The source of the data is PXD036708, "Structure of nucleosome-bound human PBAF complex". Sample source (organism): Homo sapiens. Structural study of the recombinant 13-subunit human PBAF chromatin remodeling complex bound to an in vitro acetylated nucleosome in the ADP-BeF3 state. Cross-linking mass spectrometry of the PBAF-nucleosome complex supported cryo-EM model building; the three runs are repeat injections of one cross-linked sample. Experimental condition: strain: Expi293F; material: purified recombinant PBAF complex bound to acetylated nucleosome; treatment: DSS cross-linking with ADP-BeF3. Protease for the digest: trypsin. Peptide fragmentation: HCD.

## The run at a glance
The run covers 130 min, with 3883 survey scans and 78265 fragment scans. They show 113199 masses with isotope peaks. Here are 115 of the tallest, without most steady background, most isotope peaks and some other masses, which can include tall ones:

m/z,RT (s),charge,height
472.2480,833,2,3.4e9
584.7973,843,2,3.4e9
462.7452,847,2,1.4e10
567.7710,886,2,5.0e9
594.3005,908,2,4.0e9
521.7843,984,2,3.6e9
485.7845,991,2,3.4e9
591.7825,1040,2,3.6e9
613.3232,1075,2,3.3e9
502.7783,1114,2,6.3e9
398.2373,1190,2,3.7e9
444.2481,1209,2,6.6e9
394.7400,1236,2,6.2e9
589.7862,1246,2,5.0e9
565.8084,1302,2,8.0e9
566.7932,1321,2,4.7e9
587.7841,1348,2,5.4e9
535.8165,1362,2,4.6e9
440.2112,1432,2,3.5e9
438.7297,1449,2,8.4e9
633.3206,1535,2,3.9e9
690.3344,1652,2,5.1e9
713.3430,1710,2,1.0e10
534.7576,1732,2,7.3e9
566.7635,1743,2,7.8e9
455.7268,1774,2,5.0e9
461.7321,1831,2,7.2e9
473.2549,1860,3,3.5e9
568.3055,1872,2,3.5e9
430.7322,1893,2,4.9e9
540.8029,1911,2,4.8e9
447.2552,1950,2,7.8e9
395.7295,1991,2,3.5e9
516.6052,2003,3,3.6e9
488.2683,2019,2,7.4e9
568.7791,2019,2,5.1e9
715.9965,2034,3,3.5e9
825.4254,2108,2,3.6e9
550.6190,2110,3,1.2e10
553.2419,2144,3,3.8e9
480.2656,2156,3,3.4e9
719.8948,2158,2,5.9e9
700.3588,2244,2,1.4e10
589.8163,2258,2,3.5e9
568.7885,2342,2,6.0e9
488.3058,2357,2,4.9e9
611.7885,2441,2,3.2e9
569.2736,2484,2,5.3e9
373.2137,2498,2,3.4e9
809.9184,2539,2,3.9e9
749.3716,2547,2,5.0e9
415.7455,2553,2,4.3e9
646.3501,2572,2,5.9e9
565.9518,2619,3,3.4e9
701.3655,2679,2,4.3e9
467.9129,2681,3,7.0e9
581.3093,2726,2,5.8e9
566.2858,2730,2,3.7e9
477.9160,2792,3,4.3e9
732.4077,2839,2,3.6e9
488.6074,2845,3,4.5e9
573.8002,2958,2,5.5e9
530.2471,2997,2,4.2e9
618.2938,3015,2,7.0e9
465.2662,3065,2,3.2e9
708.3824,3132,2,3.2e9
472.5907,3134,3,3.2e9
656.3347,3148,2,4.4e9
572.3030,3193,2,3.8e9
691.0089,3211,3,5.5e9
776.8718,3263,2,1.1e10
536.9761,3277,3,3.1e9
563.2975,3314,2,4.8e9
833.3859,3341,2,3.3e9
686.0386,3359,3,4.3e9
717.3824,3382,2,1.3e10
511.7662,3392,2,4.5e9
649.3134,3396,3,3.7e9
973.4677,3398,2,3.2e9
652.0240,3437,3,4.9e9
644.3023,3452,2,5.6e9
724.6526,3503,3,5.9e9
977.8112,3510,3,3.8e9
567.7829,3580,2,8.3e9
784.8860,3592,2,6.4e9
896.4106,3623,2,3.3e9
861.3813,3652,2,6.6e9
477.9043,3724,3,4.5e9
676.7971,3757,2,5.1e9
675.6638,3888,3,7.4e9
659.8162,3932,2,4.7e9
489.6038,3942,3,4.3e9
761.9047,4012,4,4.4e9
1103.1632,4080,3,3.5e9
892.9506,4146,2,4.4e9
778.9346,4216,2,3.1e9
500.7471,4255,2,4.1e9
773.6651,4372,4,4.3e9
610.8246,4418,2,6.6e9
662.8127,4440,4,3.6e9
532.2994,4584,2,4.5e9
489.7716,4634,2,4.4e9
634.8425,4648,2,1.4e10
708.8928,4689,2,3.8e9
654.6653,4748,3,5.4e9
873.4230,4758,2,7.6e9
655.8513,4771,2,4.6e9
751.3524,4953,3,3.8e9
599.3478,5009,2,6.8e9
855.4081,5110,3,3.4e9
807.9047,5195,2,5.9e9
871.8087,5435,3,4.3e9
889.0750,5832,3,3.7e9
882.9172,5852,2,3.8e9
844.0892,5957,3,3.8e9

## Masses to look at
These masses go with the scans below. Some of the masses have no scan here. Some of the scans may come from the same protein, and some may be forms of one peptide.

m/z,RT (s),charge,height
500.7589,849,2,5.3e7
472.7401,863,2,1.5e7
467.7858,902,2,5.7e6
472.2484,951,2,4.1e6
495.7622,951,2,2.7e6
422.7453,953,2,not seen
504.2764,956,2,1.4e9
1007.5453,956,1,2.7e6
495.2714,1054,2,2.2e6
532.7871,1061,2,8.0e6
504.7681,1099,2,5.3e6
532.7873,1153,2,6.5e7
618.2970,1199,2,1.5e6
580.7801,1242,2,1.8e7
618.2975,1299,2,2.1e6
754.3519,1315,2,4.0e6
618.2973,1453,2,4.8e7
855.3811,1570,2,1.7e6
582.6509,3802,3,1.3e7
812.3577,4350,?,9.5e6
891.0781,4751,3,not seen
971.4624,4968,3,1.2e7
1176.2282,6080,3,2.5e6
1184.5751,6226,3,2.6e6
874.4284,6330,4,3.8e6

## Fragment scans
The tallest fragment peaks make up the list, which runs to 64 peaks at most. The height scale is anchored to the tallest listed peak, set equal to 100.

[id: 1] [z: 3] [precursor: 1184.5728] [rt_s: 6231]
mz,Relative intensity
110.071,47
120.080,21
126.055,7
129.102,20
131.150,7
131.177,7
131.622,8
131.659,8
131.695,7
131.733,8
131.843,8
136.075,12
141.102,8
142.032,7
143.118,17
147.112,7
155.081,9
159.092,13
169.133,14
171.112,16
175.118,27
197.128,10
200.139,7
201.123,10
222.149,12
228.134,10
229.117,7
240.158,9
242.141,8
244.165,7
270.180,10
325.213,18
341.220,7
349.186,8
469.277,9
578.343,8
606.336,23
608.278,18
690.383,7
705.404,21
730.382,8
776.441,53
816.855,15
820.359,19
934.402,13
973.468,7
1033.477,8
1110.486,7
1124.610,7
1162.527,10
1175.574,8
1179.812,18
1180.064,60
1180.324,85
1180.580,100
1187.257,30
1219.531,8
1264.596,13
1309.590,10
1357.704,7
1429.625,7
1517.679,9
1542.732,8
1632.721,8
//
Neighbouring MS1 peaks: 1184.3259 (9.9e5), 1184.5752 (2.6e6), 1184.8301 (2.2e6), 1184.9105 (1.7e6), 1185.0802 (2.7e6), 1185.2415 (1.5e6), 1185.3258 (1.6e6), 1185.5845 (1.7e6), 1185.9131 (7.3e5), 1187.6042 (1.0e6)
Best match: AGGLGLNLQSADTVIIFDSDWNPH[Carbamidomethyl]QDLQAQDR
Estimated confidence: 40%
Competing matches: something else (60%)
From: SWI/SNF-related matrix-associated actin-dependent regulator of chromatin subfamily A member 4 (SMARCA4, P51532), if the peptide is right
Peak identities: {"110.071": "imm. H", "120.080": "imm. F", "159.092": "imm. W", "175.118": "y1", "228.134": "int. GGL", "341.220": "int. LNL", "469.277": "b6", "730.382": "y6", "973.468": "y8", "1264.596": "y10"}

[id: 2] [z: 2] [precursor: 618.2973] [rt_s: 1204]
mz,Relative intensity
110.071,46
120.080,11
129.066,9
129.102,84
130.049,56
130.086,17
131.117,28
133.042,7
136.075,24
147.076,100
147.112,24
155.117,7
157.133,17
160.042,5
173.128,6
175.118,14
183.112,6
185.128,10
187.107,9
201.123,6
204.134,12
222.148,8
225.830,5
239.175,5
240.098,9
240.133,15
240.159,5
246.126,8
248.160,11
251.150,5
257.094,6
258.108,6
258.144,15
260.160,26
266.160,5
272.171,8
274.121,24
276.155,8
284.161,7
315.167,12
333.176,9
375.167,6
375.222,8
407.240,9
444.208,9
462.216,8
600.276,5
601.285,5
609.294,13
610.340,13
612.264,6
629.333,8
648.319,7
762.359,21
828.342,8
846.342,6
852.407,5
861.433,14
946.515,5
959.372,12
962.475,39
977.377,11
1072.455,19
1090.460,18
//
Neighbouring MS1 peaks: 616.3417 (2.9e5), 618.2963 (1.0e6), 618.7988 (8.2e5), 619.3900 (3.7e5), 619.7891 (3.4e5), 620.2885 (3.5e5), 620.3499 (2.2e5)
Best match: LC[Carbamidomethyl]TVNSVE[Carbamidomethyl]EK
Estimated confidence: 40%
Competing matches: LC[Carbamidomethyl]TVNSVEE[Carbamidomethyl]K (35%); something else (25%)
Localization is not certain.
From: SWI/SNF-related matrix-associated actin-dependent regulator of chromatin subfamily A member 4 (SMARCA4, P51532) (or a close relative), if the peptide is right
Peak identities under the best match: {"129.102": "y1-18", "130.086": "y1-17", "133.042": "imm. C(cam)", "147.112": "y1", "246.126": "a2", "258.144": "y2-18", "274.121": "b2", "276.155": "y2", "315.167": "int. TVN", "375.167": "b3", "444.208": "y3-18", "462.216": "y3", "609.294": "prec-18^2+", "648.319": "y5", "762.359": "y6", "861.433": "y7", "962.475": "y8", "1072.455": "b9-17"}

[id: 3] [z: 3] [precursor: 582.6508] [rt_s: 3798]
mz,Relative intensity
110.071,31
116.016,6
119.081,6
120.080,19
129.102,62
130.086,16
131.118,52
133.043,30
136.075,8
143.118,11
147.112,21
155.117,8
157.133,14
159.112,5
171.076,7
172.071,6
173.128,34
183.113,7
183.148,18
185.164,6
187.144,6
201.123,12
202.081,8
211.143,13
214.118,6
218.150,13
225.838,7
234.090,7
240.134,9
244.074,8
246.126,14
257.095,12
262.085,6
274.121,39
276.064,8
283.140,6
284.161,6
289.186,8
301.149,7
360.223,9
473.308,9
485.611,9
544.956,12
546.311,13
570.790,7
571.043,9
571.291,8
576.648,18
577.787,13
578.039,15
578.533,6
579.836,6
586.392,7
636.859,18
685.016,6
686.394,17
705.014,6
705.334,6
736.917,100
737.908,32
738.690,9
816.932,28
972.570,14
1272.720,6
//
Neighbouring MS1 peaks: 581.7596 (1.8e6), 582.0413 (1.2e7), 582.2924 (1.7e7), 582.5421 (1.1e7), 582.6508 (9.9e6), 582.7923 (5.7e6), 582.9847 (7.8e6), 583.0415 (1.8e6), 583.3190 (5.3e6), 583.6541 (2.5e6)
Best match: LC[Carbamidomethyl]TVNSVEEKILAAAK
Estimated confidence: 99%
Competing matches: -
From: SWI/SNF-related matrix-associated actin-dependent regulator of chromatin subfamily A member 4 (SMARCA4, P51532) (or a close relative)
Peak identities: {"129.102": "y1-18", "130.086": "y1-17", "133.043": "imm. C(cam)", "147.112": "y1", "201.123": "y2-17", "214.118": "int. AAA", "218.150": "y2", "246.126": "a2", "274.121": "b2", "283.140": "int. VNS-18", "289.186": "y3", "301.149": "int. VNS", "360.223": "y4", "473.308": "y5", "544.956": "y15^3+", "576.648": "prec-18^3+", "579.836": "y11^2+", "586.392": "y6", "636.859": "y12^2+", "686.394": "y13^2+", "736.917": "y14^2+", "816.932": "y15^2+", "972.570": "y9", "1272.720": "y12"}

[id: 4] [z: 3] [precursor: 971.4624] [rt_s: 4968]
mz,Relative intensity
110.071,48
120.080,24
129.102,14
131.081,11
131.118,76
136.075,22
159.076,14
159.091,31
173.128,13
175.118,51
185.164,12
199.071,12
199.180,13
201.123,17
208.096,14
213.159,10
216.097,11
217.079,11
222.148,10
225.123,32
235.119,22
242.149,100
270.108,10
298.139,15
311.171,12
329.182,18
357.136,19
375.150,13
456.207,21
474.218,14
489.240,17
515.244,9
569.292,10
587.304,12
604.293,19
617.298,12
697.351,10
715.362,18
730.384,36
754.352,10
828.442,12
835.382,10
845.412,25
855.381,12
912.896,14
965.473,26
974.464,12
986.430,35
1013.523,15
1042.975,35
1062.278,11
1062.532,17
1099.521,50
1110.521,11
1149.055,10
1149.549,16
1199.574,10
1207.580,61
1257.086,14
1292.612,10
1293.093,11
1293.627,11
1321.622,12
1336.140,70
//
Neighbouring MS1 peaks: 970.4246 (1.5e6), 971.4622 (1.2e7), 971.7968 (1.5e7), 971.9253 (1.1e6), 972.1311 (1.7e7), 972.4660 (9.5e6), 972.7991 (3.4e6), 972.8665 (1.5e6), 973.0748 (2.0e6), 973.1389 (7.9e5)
Best match: LQSADTVIIFDSDWNPHQDLQAQDR
Estimated confidence: 99%
Competing matches: -
From: SWI/SNF-related matrix-associated actin-dependent regulator of chromatin subfamily A member 4 (SMARCA4, P51532)
Peak identities: {"110.071": "imm. H", "120.080": "imm. F", "131.081": "int. SA-28", "159.076": "int. SA", "159.091": "imm. W", "173.128": "int. TV-28", "175.118": "y1", "185.164": "int. VI-28", "199.071": "int. DT-18", "201.123": "int. TV", "213.159": "int. VI", "216.097": "int. QS", "217.079": "int. DT", "225.123": "b2-17", "235.119": "int. PH", "242.149": "b2", "311.171": "b3-18", "329.182": "b3", "375.150": "int. SADT", "489.240": "y4", "515.244": "b5", "604.293": "y10^2+", "617.298": "y5", "697.351": "b7-18", "715.362": "b7", "730.384": "y6", "754.352": "y12^2+", "828.442": "b8", "845.412": "y7", "855.381": "y14^2+", "912.896": "y15^2+", "986.430": "y16^2+", "1042.975": "y17^2+", "1099.521": "y18^2+", "1110.521": "y9", "1149.055": "y19^2+", "1149.549": "y19^2+ M+1", "1199.574": "y20^2+", "1207.580": "y10", "1257.086": "y21^2+", "1292.612": "y22^2+", "1321.622": "y11"}

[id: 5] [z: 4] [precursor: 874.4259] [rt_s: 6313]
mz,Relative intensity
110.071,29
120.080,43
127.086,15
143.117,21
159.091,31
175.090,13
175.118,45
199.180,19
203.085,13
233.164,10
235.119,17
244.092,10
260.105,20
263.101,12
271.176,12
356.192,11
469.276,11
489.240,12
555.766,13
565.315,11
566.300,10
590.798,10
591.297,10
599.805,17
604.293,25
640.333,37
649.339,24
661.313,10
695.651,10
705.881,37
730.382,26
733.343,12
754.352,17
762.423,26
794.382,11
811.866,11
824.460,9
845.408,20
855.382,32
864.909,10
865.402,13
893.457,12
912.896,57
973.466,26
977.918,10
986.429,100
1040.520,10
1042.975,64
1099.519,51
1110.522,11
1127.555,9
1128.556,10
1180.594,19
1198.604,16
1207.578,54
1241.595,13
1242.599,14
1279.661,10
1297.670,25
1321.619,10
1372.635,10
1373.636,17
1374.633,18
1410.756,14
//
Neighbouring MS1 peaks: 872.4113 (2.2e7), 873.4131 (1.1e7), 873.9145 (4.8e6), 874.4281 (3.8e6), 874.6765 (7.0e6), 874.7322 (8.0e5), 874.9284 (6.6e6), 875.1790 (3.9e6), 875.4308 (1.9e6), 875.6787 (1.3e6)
Against scan 4, this peptide measures about 582.31 Da heavier. Recurring here: that scan's y10^2+, y11, y12^2+, y14^2+, y15^2+, y16^2+, y17^2+ and y18^2+. Shifted by that mass: scan 4's b2 to 824.460 (b9 here), b7 to 1297.670 (b14 here), b8 to 1410.756 (b15 here).
Best match: AGGLGLNLQSADTVIIFDSDWNPHQDLQAQDR
Estimated confidence: 99%
Competing matches: -
From: SWI/SNF-related matrix-associated actin-dependent regulator of chromatin subfamily A member 4 (SMARCA4, P51532)
Peak identities: {"110.071": "imm. H", "120.080": "imm. F", "159.091": "imm. W", "175.118": "y1", "235.119": "int. PH", "244.092": "int. QD", "263.101": "int. FD", "356.192": "b5", "469.276": "b6", "489.240": "y4", "555.766": "y9^2+", "604.293": "y10^2+", "661.313": "y11^2+", "695.651": "y17^3+", "730.382": "y6", "733.343": "y18^3+", "754.352": "y12^2+", "811.866": "y13^2+", "824.460": "b9", "845.408": "y7", "855.382": "y14^2+", "912.896": "y15^2+", "973.466": "y8", "977.918": "y16-17^2+", "986.429": "y16^2+", "1042.975": "y17^2+", "1099.519": "y18^2+", "1110.522": "y9", "1180.594": "b13-18", "1198.604": "b13", "1207.578": "y10", "1279.661": "b14-18", "1297.670": "b14", "1321.619": "y11", "1374.633": "b26-17^2+", "1410.756": "b15"}

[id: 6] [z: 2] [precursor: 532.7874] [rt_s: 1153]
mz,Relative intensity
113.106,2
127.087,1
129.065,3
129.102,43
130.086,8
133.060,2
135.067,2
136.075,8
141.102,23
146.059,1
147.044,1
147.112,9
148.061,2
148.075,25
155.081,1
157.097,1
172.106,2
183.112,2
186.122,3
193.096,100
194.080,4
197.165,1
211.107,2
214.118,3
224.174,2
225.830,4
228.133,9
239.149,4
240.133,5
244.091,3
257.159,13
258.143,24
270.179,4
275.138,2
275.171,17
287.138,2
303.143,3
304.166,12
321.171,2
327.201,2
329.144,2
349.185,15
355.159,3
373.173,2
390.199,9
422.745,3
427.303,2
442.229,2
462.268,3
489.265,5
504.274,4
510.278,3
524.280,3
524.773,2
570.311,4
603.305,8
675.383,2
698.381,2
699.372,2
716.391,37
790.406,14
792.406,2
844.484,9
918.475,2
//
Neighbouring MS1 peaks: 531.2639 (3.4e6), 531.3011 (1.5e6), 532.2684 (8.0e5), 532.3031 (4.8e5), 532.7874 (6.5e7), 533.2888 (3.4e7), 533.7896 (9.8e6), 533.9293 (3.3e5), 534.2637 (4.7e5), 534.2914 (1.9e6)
Best match: [Carbamidomethyl]-YKLNVDQK
Estimated confidence: 80%
Competing matches: something else (20%)
From: SWI/SNF-related matrix-associated actin-dependent regulator of chromatin subfamily A member 4 (SMARCA4, P51532) (or a close relative), if the peptide is right
Peak identities: {"129.102": "y1-18", "130.086": "y1-17", "136.075": "imm. Y", "147.112": "y1", "186.122": "int. NV-28", "193.096": "a1", "214.118": "int. NV", "228.133": "int. LN", "244.091": "int. DQ", "257.159": "y2-18", "258.143": "y2-17", "275.171": "y2", "327.201": "int. LNV", "329.144": "int. NVD", "349.185": "b2", "373.173": "y3-17", "390.199": "y3", "422.745": "y7^2+", "442.229": "int. LNVD", "462.268": "b3", "489.265": "y4", "524.280": "prec-17^2+", "603.305": "y5", "675.383": "b5", "698.381": "y6-18", "699.372": "y6-17", "716.391": "y6", "790.406": "b6", "844.484": "y7", "918.475": "b7"}

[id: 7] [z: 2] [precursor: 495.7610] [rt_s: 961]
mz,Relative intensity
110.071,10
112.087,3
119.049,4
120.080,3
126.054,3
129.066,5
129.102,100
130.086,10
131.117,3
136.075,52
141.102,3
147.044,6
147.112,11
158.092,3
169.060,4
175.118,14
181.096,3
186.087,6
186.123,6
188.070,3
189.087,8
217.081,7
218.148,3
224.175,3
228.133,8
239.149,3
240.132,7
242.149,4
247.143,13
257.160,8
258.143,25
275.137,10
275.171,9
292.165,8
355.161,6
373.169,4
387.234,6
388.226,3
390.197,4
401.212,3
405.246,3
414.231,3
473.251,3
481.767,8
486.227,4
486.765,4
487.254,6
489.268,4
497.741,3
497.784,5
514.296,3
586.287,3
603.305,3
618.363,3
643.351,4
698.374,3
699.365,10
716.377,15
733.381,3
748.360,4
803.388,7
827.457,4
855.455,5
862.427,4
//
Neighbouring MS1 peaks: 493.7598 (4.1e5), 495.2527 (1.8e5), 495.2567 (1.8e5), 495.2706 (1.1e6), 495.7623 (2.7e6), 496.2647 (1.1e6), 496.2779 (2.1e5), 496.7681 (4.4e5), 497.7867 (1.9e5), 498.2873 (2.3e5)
Best match: YKLN[Ammonia-loss]VDQK
Estimated confidence: 40%
Competing matches: something else (60%)
From: SWI/SNF-related matrix-associated actin-dependent regulator of chromatin subfamily A member 4 (SMARCA4, P51532) (or a close relative), if the peptide is right
Peak identities: {"129.102": "y1-18", "130.086": "y1-17", "136.075": "imm. Y", "147.112": "y1", "257.160": "y2-18", "258.143": "y2-17", "275.137": "b2-17", "275.171": "y2", "292.165": "b2", "373.169": "y3-17", "387.234": "b3-18", "388.226": "b3-17", "390.197": "y3", "405.246": "b3", "414.231": "y7^2+", "486.765": "prec-18^2+", "487.254": "prec-17^2+", "489.268": "y4", "586.287": "y5", "699.365": "y6", "827.457": "y7"}

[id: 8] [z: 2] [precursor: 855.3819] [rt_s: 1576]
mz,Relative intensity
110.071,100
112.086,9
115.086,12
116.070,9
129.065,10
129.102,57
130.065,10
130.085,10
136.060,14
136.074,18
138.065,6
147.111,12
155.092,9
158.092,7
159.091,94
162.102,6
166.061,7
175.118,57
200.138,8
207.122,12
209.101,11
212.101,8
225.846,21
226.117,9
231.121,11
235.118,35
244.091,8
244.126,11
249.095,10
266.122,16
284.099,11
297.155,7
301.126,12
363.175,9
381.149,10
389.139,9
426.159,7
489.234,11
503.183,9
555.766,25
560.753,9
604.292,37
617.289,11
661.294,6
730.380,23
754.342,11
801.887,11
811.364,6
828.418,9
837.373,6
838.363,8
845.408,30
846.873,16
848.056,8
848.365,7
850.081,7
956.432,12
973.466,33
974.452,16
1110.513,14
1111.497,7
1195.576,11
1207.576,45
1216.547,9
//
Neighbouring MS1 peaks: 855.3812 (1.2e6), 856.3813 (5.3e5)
Compared with scan 4, the neutral mass is about 1202.62 Da lighter. The peaks in common include scan 4's y4, y5, y6, y7, y9, y10, y10^2+ and y12^2+.
Best match: SDWNPHQDLQAQDR
Estimated confidence: 99%
Competing matches: -
From: SWI/SNF-related matrix-associated actin-dependent regulator of chromatin subfamily A member 4 (SMARCA4, P51532) (or a close relative)
Peak identities: {"110.071": "imm. H", "112.086": "imm. R-17", "158.092": "y1-17", "159.091": "imm. W", "175.118": "y1", "207.122": "int. PH-28", "212.101": "int. NP", "235.118": "int. PH", "244.091": "int. QD", "266.122": "int. HQ", "301.126": "int. WN", "363.175": "int. PHQ", "381.149": "int. HQD", "389.139": "b3", "489.234": "y4", "503.183": "b4", "555.766": "y9^2+", "604.292": "y10^2+", "617.289": "y5", "730.380": "y6", "754.342": "y12^2+", "845.408": "y7", "846.873": "prec-17^2+", "956.432": "y8-17", "973.466": "y8", "1110.513": "y9", "1207.576": "y10"}

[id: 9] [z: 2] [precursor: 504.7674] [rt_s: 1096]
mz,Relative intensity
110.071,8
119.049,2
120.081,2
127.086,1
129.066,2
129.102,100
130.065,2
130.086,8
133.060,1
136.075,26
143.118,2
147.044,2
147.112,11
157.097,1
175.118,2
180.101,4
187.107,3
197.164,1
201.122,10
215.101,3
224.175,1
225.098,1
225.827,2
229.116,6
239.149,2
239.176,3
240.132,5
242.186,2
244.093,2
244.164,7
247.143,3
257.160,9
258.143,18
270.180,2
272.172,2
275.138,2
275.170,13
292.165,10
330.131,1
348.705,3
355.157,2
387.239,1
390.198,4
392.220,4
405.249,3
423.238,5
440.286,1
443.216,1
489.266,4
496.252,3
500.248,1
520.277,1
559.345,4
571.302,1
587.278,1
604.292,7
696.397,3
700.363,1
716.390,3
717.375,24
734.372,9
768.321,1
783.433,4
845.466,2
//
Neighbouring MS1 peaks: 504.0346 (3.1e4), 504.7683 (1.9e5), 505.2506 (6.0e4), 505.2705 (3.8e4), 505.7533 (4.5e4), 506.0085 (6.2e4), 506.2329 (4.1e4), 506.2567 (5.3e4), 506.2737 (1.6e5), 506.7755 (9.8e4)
Best match: YKLN[Deamidated]VDQK
Estimated confidence: 99%
Competing matches: -
From: SWI/SNF-related matrix-associated actin-dependent regulator of chromatin subfamily A member 4 (SMARCA4, P51532) (or a close relative)
Peak identities: {"129.102": "y1-18", "130.086": "y1-17", "136.075": "imm. Y", "147.112": "y1", "187.107": "int. N[Deamidated]V-28", "201.122": "int. LN[Deamidated]-28", "215.101": "int. N[Deamidated]V", "229.116": "int. LN[Deamidated]", "242.186": "int. KL", "244.093": "int. DQ", "257.160": "y2-18", "258.143": "y2-17", "275.138": "b2-17", "275.170": "y2", "292.165": "b2", "330.131": "int. N[Deamidated]VD", "387.239": "b3-18", "390.198": "y3", "405.249": "b3", "423.238": "y7^2+", "443.216": "int. LN[Deamidated]VD", "489.266": "y4", "496.252": "prec-17^2+", "520.277": "b4", "604.292": "y5", "717.375": "y6", "734.372": "b6", "845.466": "y7"}

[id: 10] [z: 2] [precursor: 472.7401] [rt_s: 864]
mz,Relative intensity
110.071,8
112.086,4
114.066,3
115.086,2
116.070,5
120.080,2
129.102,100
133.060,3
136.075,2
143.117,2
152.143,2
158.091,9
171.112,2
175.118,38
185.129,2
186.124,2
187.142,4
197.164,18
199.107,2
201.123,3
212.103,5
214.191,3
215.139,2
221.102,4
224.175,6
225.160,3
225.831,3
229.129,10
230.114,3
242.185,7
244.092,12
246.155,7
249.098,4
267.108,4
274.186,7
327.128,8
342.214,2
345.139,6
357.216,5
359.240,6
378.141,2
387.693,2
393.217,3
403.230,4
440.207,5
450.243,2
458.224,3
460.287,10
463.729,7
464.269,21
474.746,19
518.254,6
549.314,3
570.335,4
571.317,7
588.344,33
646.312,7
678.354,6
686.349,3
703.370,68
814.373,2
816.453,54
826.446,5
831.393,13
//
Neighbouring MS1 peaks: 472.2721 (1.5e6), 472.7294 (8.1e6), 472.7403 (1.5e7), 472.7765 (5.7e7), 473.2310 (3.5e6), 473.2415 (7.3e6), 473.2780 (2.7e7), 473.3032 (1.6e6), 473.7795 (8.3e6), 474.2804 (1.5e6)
Best match: IGQQN[Deamidated]EVR
Estimated confidence: 99%
Competing matches: -
From: SWI/SNF-related matrix-associated actin-dependent regulator of chromatin subfamily A member 4 (SMARCA4, P51532) (or a close relative)
Peak identities: {"112.086": "imm. R-17", "143.117": "a2", "158.091": "y1-17", "171.112": "b2", "175.118": "y1", "274.186": "y2", "387.693": "y6^2+", "403.230": "y3", "518.254": "y4", "646.312": "y5", "814.373": "y7-17", "831.393": "y7"}

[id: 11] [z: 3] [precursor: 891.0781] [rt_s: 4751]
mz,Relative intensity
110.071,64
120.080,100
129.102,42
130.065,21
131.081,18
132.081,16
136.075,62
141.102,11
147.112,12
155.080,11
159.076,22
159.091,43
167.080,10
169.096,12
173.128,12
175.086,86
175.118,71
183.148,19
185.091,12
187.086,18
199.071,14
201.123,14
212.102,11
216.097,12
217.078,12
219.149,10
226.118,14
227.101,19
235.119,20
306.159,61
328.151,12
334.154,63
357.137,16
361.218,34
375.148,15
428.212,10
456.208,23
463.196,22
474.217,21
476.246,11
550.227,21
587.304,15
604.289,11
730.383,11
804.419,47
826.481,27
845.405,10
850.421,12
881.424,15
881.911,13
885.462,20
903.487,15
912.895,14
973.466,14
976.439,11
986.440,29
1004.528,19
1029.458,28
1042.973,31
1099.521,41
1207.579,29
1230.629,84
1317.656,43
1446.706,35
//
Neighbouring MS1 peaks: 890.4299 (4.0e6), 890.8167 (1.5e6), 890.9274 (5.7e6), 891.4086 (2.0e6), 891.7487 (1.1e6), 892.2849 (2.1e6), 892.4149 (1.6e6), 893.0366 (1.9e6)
Relative to scan 4, the neutral mass is about 241.15 Da lighter. Recurring here: scan 4's y6, y7, y10, y10^2+, y15^2+, y16^2+, y17^2+ and y18^2+. Shifted by that mass: that scan's b7 to 474.217 (b5 here).
Best match: SADTVIIFDSDWNPHQDLQAQDR
Estimated confidence: 99%
Competing matches: -
From: SWI/SNF-related matrix-associated actin-dependent regulator of chromatin subfamily A member 4 (SMARCA4, P51532)
Peak identities: {"110.071": "imm. H", "120.080": "imm. F", "131.081": "a2", "159.076": "b2", "159.091": "imm. W", "175.118": "y1", "357.137": "b4-18", "375.148": "b4", "428.212": "int. DLQA", "456.208": "b5-18", "474.217": "b5", "587.304": "b6", "604.289": "y10^2+", "730.383": "y6", "845.405": "y7", "912.895": "y15^2+", "973.466": "y8", "986.440": "y16^2+", "1042.973": "y17^2+", "1099.521": "y18^2+", "1207.579": "y10"}

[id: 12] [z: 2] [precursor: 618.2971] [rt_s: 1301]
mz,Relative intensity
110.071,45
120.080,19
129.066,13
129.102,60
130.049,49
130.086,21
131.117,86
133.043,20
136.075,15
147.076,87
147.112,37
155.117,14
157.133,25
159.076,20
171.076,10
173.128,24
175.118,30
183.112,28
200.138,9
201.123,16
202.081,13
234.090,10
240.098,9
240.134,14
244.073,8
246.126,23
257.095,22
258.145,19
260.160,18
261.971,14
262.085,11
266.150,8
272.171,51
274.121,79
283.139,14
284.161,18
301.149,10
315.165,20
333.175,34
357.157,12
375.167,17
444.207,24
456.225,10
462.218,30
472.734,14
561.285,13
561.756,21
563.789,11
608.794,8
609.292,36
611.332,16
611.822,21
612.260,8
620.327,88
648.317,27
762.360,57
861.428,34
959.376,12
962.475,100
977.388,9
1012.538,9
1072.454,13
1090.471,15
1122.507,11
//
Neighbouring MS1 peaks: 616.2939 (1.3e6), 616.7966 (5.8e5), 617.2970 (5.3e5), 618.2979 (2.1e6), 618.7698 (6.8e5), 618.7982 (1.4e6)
Relative to scan 3, the neutral mass is about 510.35 Da lighter. Shared peaks include that scan's b2 and y1. Moved by the same mass, divided by the ion's charge: scan 3's y9 to 462.218 (y3 here), y12 to 762.360 (y6 here), y15^2+ to 561.756 (y9^2+ here).
Best match: LC[Carbamidomethyl]TVNSVEE[Carbamidomethyl]K
Estimated confidence: 75%
Competing matches: something else (25%)
From: SWI/SNF-related matrix-associated actin-dependent regulator of chromatin subfamily A member 4 (SMARCA4, P51532) (or a close relative), if the peptide is right
Peak identities: {"129.102": "y1-18", "130.086": "y1-17", "133.043": "imm. C(cam)", "147.112": "y1", "246.126": "a2", "274.121": "b2", "283.139": "int. VNS-18", "301.149": "int. VNS", "315.165": "y2-18", "333.175": "y2", "357.157": "b3-18", "375.167": "b3", "444.207": "y3-18", "456.225": "b4-18", "462.218": "y3", "472.734": "y8-18^2+", "561.285": "y4", "561.756": "y9^2+", "609.292": "prec-18^2+", "648.317": "y5", "762.360": "y6", "861.428": "y7", "962.475": "y8", "1072.454": "b9-17", "1122.507": "y9"}

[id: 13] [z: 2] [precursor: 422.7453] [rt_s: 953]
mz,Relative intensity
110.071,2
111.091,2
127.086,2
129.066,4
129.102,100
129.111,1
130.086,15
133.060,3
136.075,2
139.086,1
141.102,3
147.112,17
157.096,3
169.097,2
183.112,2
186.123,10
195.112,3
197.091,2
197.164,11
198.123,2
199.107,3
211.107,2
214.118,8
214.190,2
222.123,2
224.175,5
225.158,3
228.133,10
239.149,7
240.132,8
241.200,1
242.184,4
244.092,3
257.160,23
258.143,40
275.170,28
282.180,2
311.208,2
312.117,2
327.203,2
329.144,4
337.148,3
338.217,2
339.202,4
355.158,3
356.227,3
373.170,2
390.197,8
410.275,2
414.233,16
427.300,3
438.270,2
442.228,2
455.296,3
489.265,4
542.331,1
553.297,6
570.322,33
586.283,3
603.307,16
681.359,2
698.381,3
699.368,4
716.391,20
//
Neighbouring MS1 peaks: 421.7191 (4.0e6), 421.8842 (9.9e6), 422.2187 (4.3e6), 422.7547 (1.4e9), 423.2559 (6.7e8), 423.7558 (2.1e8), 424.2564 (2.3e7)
Relative to scan 9, the neutral mass is about 164.04 Da lighter. Recurring here: that scan's y1, y2, y3 and y4. Shifted by that mass: scan 9's b4 to 356.227 (b3 here), b6 to 570.322 (b5 here).
Best match: KLNVDQK
Estimated confidence: 99%
Competing matches: -
From: SWI/SNF-related matrix-associated actin-dependent regulator of chromatin subfamily A member 4 (SMARCA4, P51532) (or a close relative)
Peak identities: {"129.102": "y1-18", "130.086": "y1-17", "147.112": "y1", "186.123": "int. NV-28", "214.118": "int. NV", "214.190": "a2", "224.175": "b2-18", "225.158": "b2-17", "228.133": "int. LN", "242.184": "b2", "244.092": "int. DQ", "257.160": "y2-18", "258.143": "y2-17", "275.170": "y2", "327.203": "int. LNV", "329.144": "int. NVD", "338.217": "b3-18", "339.202": "b3-17", "356.227": "b3", "373.170": "y3-17", "390.197": "y3", "414.233": "prec-17^2+", "427.300": "a4", "438.270": "b4-17", "442.228": "int. LNVD", "455.296": "b4", "489.265": "y4", "542.331": "a5", "553.297": "b5-17", "570.322": "b5", "586.283": "y5-17", "603.307": "y5", "681.359": "b6-17", "698.381": "b6", "699.368": "y6-17", "716.391": "y6"}

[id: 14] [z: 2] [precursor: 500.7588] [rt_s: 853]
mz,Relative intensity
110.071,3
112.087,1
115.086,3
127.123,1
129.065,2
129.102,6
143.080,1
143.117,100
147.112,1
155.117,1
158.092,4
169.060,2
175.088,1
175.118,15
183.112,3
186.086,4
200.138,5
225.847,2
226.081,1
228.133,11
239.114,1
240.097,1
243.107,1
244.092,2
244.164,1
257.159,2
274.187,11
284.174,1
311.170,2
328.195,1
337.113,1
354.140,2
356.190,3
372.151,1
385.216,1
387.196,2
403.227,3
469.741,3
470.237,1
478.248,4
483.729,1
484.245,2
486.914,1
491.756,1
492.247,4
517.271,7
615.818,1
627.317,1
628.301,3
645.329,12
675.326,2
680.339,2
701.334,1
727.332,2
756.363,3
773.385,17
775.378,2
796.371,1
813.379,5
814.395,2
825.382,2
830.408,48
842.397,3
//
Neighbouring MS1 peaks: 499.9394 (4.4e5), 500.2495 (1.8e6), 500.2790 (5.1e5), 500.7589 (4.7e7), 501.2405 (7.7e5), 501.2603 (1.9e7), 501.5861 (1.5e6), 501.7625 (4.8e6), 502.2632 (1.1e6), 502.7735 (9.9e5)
Compared with scan 10, this peptide measures about 56.04 Da heavier. The peaks in common include scan 10's y1, y2 and y3.
Best match: [Carbamidomethyl]-IGQQNEVR
Estimated confidence: 85%
Competing matches: something else (15%)
From: SWI/SNF-related matrix-associated actin-dependent regulator of chromatin subfamily A member 4 (SMARCA4, P51532) (or a close relative)
Peak identities: {"112.087": "imm. R-17", "143.117": "a1", "158.092": "y1-17", "175.118": "y1", "186.086": "int. GQ", "200.138": "a2", "226.081": "int. NE-18", "228.133": "b2", "243.107": "int. QN", "244.092": "int. NE", "257.159": "y2-17", "274.187": "y2", "328.195": "a3", "354.140": "int. QNE-18", "356.190": "b3", "372.151": "int. QNE", "385.216": "y3-18", "387.196": "y6^2+", "403.227": "y3", "484.245": "b4", "491.756": "prec-18^2+", "492.247": "prec-17^2+", "517.271": "y4", "627.317": "y5-18", "628.301": "y5-17", "645.329": "y5", "727.332": "b6", "756.363": "y6-17", "773.385": "y6", "813.379": "y7-17", "830.408": "y7"}

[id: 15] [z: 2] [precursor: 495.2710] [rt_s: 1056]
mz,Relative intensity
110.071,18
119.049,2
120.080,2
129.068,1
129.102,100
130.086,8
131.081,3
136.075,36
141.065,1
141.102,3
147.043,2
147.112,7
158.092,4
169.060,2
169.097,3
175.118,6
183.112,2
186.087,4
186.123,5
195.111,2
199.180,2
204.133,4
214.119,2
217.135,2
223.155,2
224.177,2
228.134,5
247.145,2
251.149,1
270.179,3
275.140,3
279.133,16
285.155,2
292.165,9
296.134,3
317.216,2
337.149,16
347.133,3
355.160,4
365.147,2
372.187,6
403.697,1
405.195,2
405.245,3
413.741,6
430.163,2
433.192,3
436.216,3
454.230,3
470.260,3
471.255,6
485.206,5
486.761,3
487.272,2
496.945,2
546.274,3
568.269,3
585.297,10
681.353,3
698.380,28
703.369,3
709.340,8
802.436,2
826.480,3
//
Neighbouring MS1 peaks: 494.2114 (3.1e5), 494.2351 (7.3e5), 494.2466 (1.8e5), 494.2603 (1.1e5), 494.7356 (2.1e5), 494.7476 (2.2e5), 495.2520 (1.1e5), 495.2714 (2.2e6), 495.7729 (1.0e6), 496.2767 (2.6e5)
Relative to scan 9, this peptide measures about 18.99 Da lighter. The peaks in common include scan 9's b2, b3 and y1. Shifted by that mass, divided by the ion's charge: that scan's y5 to 585.297, y6 to 698.380, y7 to 826.480, y7^2+ to 413.741.
Best match: YKLNVD[Dehydrated]QK
Estimated confidence: 85%
Competing matches: something else (15%)
From: SWI/SNF-related matrix-associated actin-dependent regulator of chromatin subfamily A member 4 (SMARCA4, P51532) (or a close relative)
Peak identities: {"129.102": "y1-18", "130.086": "y1-17", "136.075": "imm. Y", "147.112": "y1", "275.140": "b2-17", "292.165": "b2", "355.160": "y3-17", "372.187": "y3", "405.245": "b3", "413.741": "y7^2+", "454.230": "y4-17", "471.255": "y4", "486.761": "prec-17^2+", "568.269": "y5-17", "585.297": "y5", "681.353": "y6-17", "698.380": "y6", "826.480": "y7"}

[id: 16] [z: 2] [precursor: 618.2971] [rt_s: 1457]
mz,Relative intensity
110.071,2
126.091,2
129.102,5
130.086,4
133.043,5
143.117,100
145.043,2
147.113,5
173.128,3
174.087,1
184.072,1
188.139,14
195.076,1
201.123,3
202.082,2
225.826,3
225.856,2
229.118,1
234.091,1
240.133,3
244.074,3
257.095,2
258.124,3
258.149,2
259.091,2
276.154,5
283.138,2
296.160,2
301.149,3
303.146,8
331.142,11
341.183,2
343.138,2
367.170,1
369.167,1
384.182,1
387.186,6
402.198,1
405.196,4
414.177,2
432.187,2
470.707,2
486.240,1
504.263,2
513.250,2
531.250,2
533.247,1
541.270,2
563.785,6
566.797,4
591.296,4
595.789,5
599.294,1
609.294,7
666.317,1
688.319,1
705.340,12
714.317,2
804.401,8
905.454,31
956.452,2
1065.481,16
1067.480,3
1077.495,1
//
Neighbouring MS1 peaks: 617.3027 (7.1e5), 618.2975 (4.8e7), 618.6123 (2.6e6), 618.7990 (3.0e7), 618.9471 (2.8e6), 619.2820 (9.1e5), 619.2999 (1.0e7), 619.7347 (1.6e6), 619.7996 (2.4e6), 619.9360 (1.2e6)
Best match: [Carbamidomethyl]-LC[Carbamidomethyl]TVNSVEEK
Estimated confidence: 85%
Competing matches: something else (15%)
From: SWI/SNF-related matrix-associated actin-dependent regulator of chromatin subfamily A member 4 (SMARCA4, P51532) (or a close relative)
Peak identities: {"129.102": "y1-18", "130.086": "y1-17", "133.043": "imm. C(cam)", "143.117": "a1", "147.113": "y1", "173.128": "int. TV-28", "174.087": "int. NS-28", "184.072": "int. NS-18", "201.123": "int. TV", "202.082": "int. NS", "229.118": "int. VE", "259.091": "int. EE", "276.154": "y2", "283.138": "int. VNS-18", "301.149": "int. VNS", "303.146": "a2", "331.142": "b2", "387.186": "y3-18", "402.198": "int. TVNS", "405.196": "y3", "414.177": "b3-18", "432.187": "b3", "504.263": "y4", "513.250": "b4-18", "531.250": "b4", "533.247": "y9^2+", "591.296": "y5", "609.294": "prec-18^2+", "688.319": "y6-17", "705.340": "y6", "714.317": "b6-18", "804.401": "y7", "905.454": "y8", "1065.481": "y9"}

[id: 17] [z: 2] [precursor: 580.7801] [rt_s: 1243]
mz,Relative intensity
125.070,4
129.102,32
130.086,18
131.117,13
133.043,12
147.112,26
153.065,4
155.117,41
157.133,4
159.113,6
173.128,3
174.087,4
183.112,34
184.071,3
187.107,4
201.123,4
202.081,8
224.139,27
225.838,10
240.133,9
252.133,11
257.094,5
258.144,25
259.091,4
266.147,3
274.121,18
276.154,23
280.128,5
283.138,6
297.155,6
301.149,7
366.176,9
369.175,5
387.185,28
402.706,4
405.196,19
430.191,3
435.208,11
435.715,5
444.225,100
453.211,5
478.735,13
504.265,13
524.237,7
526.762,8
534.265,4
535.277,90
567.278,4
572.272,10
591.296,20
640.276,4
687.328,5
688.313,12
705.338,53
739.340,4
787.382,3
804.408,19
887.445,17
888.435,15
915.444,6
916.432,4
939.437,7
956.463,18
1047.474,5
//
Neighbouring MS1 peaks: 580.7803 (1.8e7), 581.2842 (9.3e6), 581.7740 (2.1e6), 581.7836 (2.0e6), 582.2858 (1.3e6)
Against scan 16, the neutral mass is about 75.03 Da lighter. The peaks in common include scan 16's y1, y2, y3, y4, y5, y6 and y7.
Best match: LC[Carbamidomethyl]T[Dehydrated]VNSVEEK
Estimated confidence: 90%
Competing matches: -
From: SWI/SNF-related matrix-associated actin-dependent regulator of chromatin subfamily A member 4 (SMARCA4, P51532) (or a close relative)
Peak identities: {"129.102": "y1-18", "130.086": "y1-17", "133.043": "imm. C(cam)", "147.112": "y1", "155.117": "int. T[Dehydrated]V-28", "159.113": "int. SV-28", "174.087": "int. NS-28", "183.112": "int. T[Dehydrated]V", "184.071": "int. NS-18", "187.107": "int. SV", "202.081": "int. NS", "258.144": "y2-18", "259.091": "int. EE", "274.121": "b2", "276.154": "y2", "283.138": "int. VNS-18", "297.155": "int. T[Dehydrated]VN", "301.149": "int. VNS", "387.185": "y3-18", "402.706": "y7^2+", "405.196": "y3", "430.191": "int. NSVE", "435.715": "y8-17^2+", "444.225": "y8^2+", "504.265": "y4", "524.237": "y9^2+", "572.272": "prec-17^2+", "591.296": "y5", "640.276": "b6-17", "687.328": "y6-18", "688.313": "y6-17", "705.338": "y6", "739.340": "b7-17", "787.382": "y7-17", "804.408": "y7", "887.445": "y8", "1047.474": "y9"}

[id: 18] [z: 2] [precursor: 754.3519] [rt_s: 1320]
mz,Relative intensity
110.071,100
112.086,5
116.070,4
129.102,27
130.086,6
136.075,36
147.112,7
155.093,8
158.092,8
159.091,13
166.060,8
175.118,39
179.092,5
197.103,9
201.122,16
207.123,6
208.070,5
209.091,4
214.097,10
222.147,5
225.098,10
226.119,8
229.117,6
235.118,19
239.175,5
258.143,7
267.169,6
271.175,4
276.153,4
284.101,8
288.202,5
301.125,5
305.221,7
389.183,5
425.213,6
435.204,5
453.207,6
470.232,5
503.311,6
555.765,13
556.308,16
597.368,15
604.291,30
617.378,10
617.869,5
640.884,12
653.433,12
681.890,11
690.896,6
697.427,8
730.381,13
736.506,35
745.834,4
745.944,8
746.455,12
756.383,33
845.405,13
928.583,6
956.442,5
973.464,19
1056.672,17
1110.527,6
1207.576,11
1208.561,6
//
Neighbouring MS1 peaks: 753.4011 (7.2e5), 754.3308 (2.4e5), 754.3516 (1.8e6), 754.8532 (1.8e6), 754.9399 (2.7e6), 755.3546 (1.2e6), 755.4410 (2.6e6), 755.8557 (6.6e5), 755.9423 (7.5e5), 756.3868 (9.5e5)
Against scan 8, the neutral mass is about 202.06 Da lighter. Recurring here: scan 8's y1, y6, y7, y8, y9, y9^2+, y10 and y10^2+. Shifted by that mass: scan 8's b4 to 301.125 (b2 here).
Best match: WNPHQDLQAQDR
Estimated confidence: 99%
Competing matches: -
From: SWI/SNF-related matrix-associated actin-dependent regulator of chromatin subfamily A member 4 (SMARCA4, P51532) (or a close relative)
Peak identities: {"110.071": "imm. H", "112.086": "imm. R-17", "158.092": "y1-17", "159.091": "imm. W", "175.118": "y1", "284.101": "b2-17", "301.125": "b2", "555.765": "y9^2+", "604.291": "y10^2+", "730.381": "y6", "745.834": "prec-17^2+", "845.405": "y7", "956.442": "y8-17", "973.464": "y8", "1110.527": "y9", "1207.576": "y10"}

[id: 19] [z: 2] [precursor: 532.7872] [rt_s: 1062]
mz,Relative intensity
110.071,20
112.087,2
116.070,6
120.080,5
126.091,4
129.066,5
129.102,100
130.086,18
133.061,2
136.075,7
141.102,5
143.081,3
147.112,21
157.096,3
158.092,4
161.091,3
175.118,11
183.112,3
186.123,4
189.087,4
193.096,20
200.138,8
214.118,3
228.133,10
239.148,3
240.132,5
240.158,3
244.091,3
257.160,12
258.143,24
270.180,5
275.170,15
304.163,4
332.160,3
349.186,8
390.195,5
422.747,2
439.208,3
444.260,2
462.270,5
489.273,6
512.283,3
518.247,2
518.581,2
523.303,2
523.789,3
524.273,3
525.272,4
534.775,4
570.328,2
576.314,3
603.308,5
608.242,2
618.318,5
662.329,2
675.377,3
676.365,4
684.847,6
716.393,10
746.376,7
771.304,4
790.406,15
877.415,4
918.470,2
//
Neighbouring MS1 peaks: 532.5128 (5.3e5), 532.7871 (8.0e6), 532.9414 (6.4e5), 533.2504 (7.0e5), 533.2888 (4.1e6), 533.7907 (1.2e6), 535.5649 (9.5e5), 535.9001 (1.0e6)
Compared with scan 9, the neutral mass is about 56.04 Da heavier. Recurring here: scan 9's y1, y2 and y3. Moved by the same mass: that scan's b4 to 576.314, b6 to 790.406.
Best match: [Carbamidomethyl]-YKLNVDQK
Estimated confidence: 85%
Competing matches: something else (15%)
From: SWI/SNF-related matrix-associated actin-dependent regulator of chromatin subfamily A member 4 (SMARCA4, P51532) (or a close relative)
Peak identities: {"129.102": "y1-18", "130.086": "y1-17", "136.075": "imm. Y", "147.112": "y1", "193.096": "a1", "257.160": "y2-18", "258.143": "y2-17", "275.170": "y2", "332.160": "b2-17", "349.186": "b2", "390.195": "y3", "422.747": "y7^2+", "444.260": "b3-18", "462.270": "b3", "523.789": "prec-18^2+", "524.273": "prec-17^2+", "576.314": "b4", "603.308": "y5", "675.377": "b5", "716.393": "y6", "790.406": "b6", "918.470": "b7"}

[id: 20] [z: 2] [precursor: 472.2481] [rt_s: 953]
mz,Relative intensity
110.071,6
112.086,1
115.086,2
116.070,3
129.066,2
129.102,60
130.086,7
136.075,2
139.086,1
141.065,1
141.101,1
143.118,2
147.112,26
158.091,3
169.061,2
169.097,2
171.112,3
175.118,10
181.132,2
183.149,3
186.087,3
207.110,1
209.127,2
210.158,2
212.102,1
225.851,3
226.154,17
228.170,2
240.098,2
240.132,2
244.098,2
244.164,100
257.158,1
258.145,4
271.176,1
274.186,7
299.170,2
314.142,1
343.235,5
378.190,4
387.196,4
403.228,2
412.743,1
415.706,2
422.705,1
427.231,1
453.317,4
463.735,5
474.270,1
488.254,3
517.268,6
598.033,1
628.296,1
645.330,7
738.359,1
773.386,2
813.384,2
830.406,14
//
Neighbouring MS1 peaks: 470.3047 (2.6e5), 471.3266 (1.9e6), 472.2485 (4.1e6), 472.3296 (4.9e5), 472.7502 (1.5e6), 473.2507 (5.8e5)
Against scan 14, the neutral mass is about 57.02 Da lighter. Recurring here: that scan's y1, y2, y3, y4, y5, y6, y6^2+ and y7. Moved by the same mass: scan 14's b2 to 171.112, b3 to 299.170, b4 to 427.231.
Best match: IGQQNEVR
Estimated confidence: 99%
Competing matches: -
From: SWI/SNF-related matrix-associated actin-dependent regulator of chromatin subfamily A member 4 (SMARCA4, P51532) (or a close relative)
Peak identities: {"112.086": "imm. R-17", "143.118": "a2", "158.091": "y1-17", "171.112": "b2", "175.118": "y1", "257.158": "y2-17", "271.176": "a3", "274.186": "y2", "299.170": "b3", "314.142": "int. GQQ", "378.190": "y6-18^2+", "387.196": "y6^2+", "403.228": "y3", "415.706": "y7^2+", "427.231": "b4", "463.735": "prec-17^2+", "517.268": "y4", "628.296": "y5-17", "645.330": "y5", "773.386": "y6", "813.384": "y7-17", "830.406": "y7"}

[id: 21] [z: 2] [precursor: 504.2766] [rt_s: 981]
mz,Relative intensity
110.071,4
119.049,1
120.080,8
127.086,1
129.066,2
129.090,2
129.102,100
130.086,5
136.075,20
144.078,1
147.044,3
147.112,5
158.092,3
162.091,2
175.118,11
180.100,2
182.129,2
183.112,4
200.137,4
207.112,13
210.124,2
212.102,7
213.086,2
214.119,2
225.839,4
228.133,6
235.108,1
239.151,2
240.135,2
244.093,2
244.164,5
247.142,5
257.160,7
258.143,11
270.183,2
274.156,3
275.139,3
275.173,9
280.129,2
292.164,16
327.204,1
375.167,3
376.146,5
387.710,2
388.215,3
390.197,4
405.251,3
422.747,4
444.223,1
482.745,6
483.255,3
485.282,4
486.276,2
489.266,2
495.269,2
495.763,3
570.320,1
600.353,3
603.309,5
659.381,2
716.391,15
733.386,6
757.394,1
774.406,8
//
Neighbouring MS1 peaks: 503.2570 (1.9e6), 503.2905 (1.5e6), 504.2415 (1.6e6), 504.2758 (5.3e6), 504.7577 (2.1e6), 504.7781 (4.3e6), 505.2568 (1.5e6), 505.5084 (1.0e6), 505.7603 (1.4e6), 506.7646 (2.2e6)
Relative to scan 19, the neutral mass is about 57.02 Da lighter. The peaks in common include scan 19's y1, y2, y3, y5, y6 and y7^2+. Shifted by that mass: scan 19's b2 to 292.164, b3 to 405.251, b6 to 733.386.
Best match: YKLNVDQK
Estimated confidence: 99%
Competing matches: -
From: SWI/SNF-related matrix-associated actin-dependent regulator of chromatin subfamily A member 4 (SMARCA4, P51532) (or a close relative)
Peak identities: {"129.102": "y1-18", "130.086": "y1-17", "136.075": "imm. Y", "147.112": "y1", "257.160": "y2-18", "258.143": "y2-17", "274.156": "b2-18", "275.139": "b2-17", "275.173": "y2", "292.164": "b2", "327.204": "int. LNV", "390.197": "y3", "405.251": "b3", "422.747": "y7^2+", "489.266": "y4", "495.269": "prec-18^2+", "495.763": "prec-17^2+", "600.353": "b5-18", "603.309": "y5", "716.391": "y6", "733.386": "b6"}

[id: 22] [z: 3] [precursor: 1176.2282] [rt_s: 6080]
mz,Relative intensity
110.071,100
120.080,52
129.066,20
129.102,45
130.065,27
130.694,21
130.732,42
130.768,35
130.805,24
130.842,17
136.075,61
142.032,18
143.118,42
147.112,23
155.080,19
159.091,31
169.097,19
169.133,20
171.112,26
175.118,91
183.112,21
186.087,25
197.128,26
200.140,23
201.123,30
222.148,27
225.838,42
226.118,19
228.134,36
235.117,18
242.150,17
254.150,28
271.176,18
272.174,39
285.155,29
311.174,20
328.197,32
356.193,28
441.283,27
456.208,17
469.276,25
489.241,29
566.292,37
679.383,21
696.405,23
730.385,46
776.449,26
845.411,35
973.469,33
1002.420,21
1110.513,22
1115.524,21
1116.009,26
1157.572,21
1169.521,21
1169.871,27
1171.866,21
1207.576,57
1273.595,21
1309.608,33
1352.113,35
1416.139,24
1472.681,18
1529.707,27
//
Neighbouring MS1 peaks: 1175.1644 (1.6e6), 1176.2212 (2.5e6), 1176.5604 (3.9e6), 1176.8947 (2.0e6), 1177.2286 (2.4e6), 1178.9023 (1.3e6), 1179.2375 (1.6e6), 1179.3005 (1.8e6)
Compared with scan 5, this peptide measures about 31.99 Da heavier. Recurring here: that scan's b6, y1, y4, y6, y7, y8, y9 and y10. Shifted by that mass, divided by the ion's charge: scan 5's y16^2+ to 1002.420.
Best match: AGGLGLNLQSADTVIIFDSDW[Dioxidation]NPHQDLQAQDR
Estimated confidence: 80%
Competing matches: something else (20%)
From: SWI/SNF-related matrix-associated actin-dependent regulator of chromatin subfamily A member 4 (SMARCA4, P51532), if the peptide is right
Peak identities: {"110.071": "imm. H", "120.080": "imm. F", "129.066": "b2", "143.118": "int. GL-28", "159.091": "imm. W", "171.112": "int. GL", "175.118": "y1", "183.112": "int. TV-18", "186.087": "b3", "200.140": "int. LN-28", "201.123": "int. TV", "228.134": "int. LN", "235.117": "int. PH", "242.150": "int. LQ", "285.155": "int. GLN", "328.197": "a5", "356.193": "b5", "441.283": "a6", "469.276": "b6", "489.241": "y4", "566.292": "b7-17", "679.383": "b8-17", "696.405": "b8", "730.385": "y6", "845.411": "y7", "973.469": "y8", "1002.420": "y16^2+", "1110.513": "y9", "1207.576": "y10", "1352.113": "y23^2+", "1416.139": "y24^2+", "1472.681": "y25^2+", "1529.707": "y26^2+"}

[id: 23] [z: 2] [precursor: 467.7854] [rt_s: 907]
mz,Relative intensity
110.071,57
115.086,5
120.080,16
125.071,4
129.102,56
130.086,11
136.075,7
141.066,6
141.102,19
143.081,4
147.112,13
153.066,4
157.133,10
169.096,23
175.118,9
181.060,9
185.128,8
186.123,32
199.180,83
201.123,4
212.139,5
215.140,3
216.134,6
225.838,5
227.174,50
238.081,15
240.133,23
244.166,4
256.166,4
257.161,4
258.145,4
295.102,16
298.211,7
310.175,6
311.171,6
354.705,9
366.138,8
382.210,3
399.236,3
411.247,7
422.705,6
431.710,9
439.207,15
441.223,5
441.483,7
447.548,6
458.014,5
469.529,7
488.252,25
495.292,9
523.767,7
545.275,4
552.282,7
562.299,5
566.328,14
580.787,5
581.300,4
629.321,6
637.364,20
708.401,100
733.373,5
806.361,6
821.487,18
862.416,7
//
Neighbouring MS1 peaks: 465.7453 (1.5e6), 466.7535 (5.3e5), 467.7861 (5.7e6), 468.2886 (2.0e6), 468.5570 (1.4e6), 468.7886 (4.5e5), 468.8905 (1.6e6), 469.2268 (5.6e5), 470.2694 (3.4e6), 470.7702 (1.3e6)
Best match: ILAAAK[Carbamidomethyl]YK
Estimated confidence: 90%
Competing matches: -
From: SWI/SNF-related matrix-associated actin-dependent regulator of chromatin subfamily A member 4 (SMARCA4, P51532) (or a close relative)
Peak identities: {"115.086": "int. AA-28", "129.102": "y1-18", "130.086": "y1-17", "136.075": "imm. Y", "143.081": "int. AA", "147.112": "y1", "157.133": "int. LA-28", "185.128": "int. LA", "199.180": "a2", "227.174": "b2", "256.166": "int. LAA", "257.161": "int. AK[Carbamidomethyl]", "298.211": "b3", "310.175": "y2", "354.705": "y6^2+", "399.236": "int. AAAK[Carbamidomethyl]", "411.247": "y7^2+", "495.292": "y3", "566.328": "y4", "637.364": "y5", "708.401": "y6", "821.487": "y7"}

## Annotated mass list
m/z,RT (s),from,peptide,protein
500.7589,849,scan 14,[Carbamidomethyl]-IGQQNEVR,SMARCA4 (or a close relative)
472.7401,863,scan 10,IGQQN[Deamidated]EVR,SMARCA4 (or a close relative)
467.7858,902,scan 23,ILAAAK[Carbamidomethyl]YK,SMARCA4 (or a close relative)
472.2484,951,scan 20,IGQQNEVR,SMARCA4 (or a close relative)
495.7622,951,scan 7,YKLN[Ammonia-loss]VDQK (only a guess),"SMARCA4 (or a close relative), if the peptide is right"
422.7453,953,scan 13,KLNVDQK,SMARCA4 (or a close relative)
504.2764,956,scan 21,YKLNVDQK,SMARCA4 (or a close relative)
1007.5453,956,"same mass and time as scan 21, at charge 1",YKLNVDQK,SMARCA4 (or a close relative)
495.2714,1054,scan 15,YKLNVD[Dehydrated]QK,SMARCA4 (or a close relative)
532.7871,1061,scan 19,[Carbamidomethyl]-YKLNVDQK,SMARCA4 (or a close relative)
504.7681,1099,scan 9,YKLN[Deamidated]VDQK,SMARCA4 (or a close relative)
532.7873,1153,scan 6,[Carbamidomethyl]-YKLNVDQK (uncertain),"SMARCA4 (or a close relative), if the peptide is right"
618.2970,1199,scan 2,LC[Carbamidomethyl]TVNSVE[Carbamidomethyl]EK (only a guess),"SMARCA4 (or a close relative), if the peptide is right"
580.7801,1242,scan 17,LC[Carbamidomethyl]T[Dehydrated]VNSVEEK,SMARCA4 (or a close relative)
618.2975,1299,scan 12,LC[Carbamidomethyl]TVNSVEE[Carbamidomethyl]K (uncertain),"SMARCA4 (or a close relative), if the peptide is right"
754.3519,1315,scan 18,WNPHQDLQAQDR,SMARCA4 (or a close relative)
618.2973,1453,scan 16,[Carbamidomethyl]-LC[Carbamidomethyl]TVNSVEEK,SMARCA4 (or a close relative)
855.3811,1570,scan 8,SDWNPHQDLQAQDR,SMARCA4 (or a close relative)
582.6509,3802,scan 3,LC[Carbamidomethyl]TVNSVEEKILAAAK,SMARCA4 (or a close relative)
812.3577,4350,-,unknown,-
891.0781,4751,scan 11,SADTVIIFDSDWNPHQDLQAQDR,SMARCA4
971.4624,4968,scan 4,LQSADTVIIFDSDWNPHQDLQAQDR,SMARCA4
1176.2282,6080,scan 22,AGGLGLNLQSADTVIIFDSDW[Dioxidation]NPHQDLQAQDR (uncertain),"SMARCA4, if the peptide is right"
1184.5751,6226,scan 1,AGGLGLNLQSADTVIIFDSDWNPH[Carbamidomethyl]QDLQAQDR (only a guess),"SMARCA4, if the peptide is right"
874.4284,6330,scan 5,AGGLGLNLQSADTVIIFDSDWNPHQDLQAQDR,SMARCA4

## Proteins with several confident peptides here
- Scans 3, 4, 5, 8, 9, 10, 11, 13, 14, 15, 16, 17, 18, 19, 20, 21 and 23: 11 peptides of SWI/SNF-related matrix-associated actin-dependent regulator of chromatin subfamily A member 4 (SMARCA4, P51532). These scans cover residues 1158-1189, 1193-1200 and 1204-1227 of its 1647 residues. 8 of the peptides could also come from a close relative. Scans 1, 2, 6, 7, 12 and 22 may belong here too.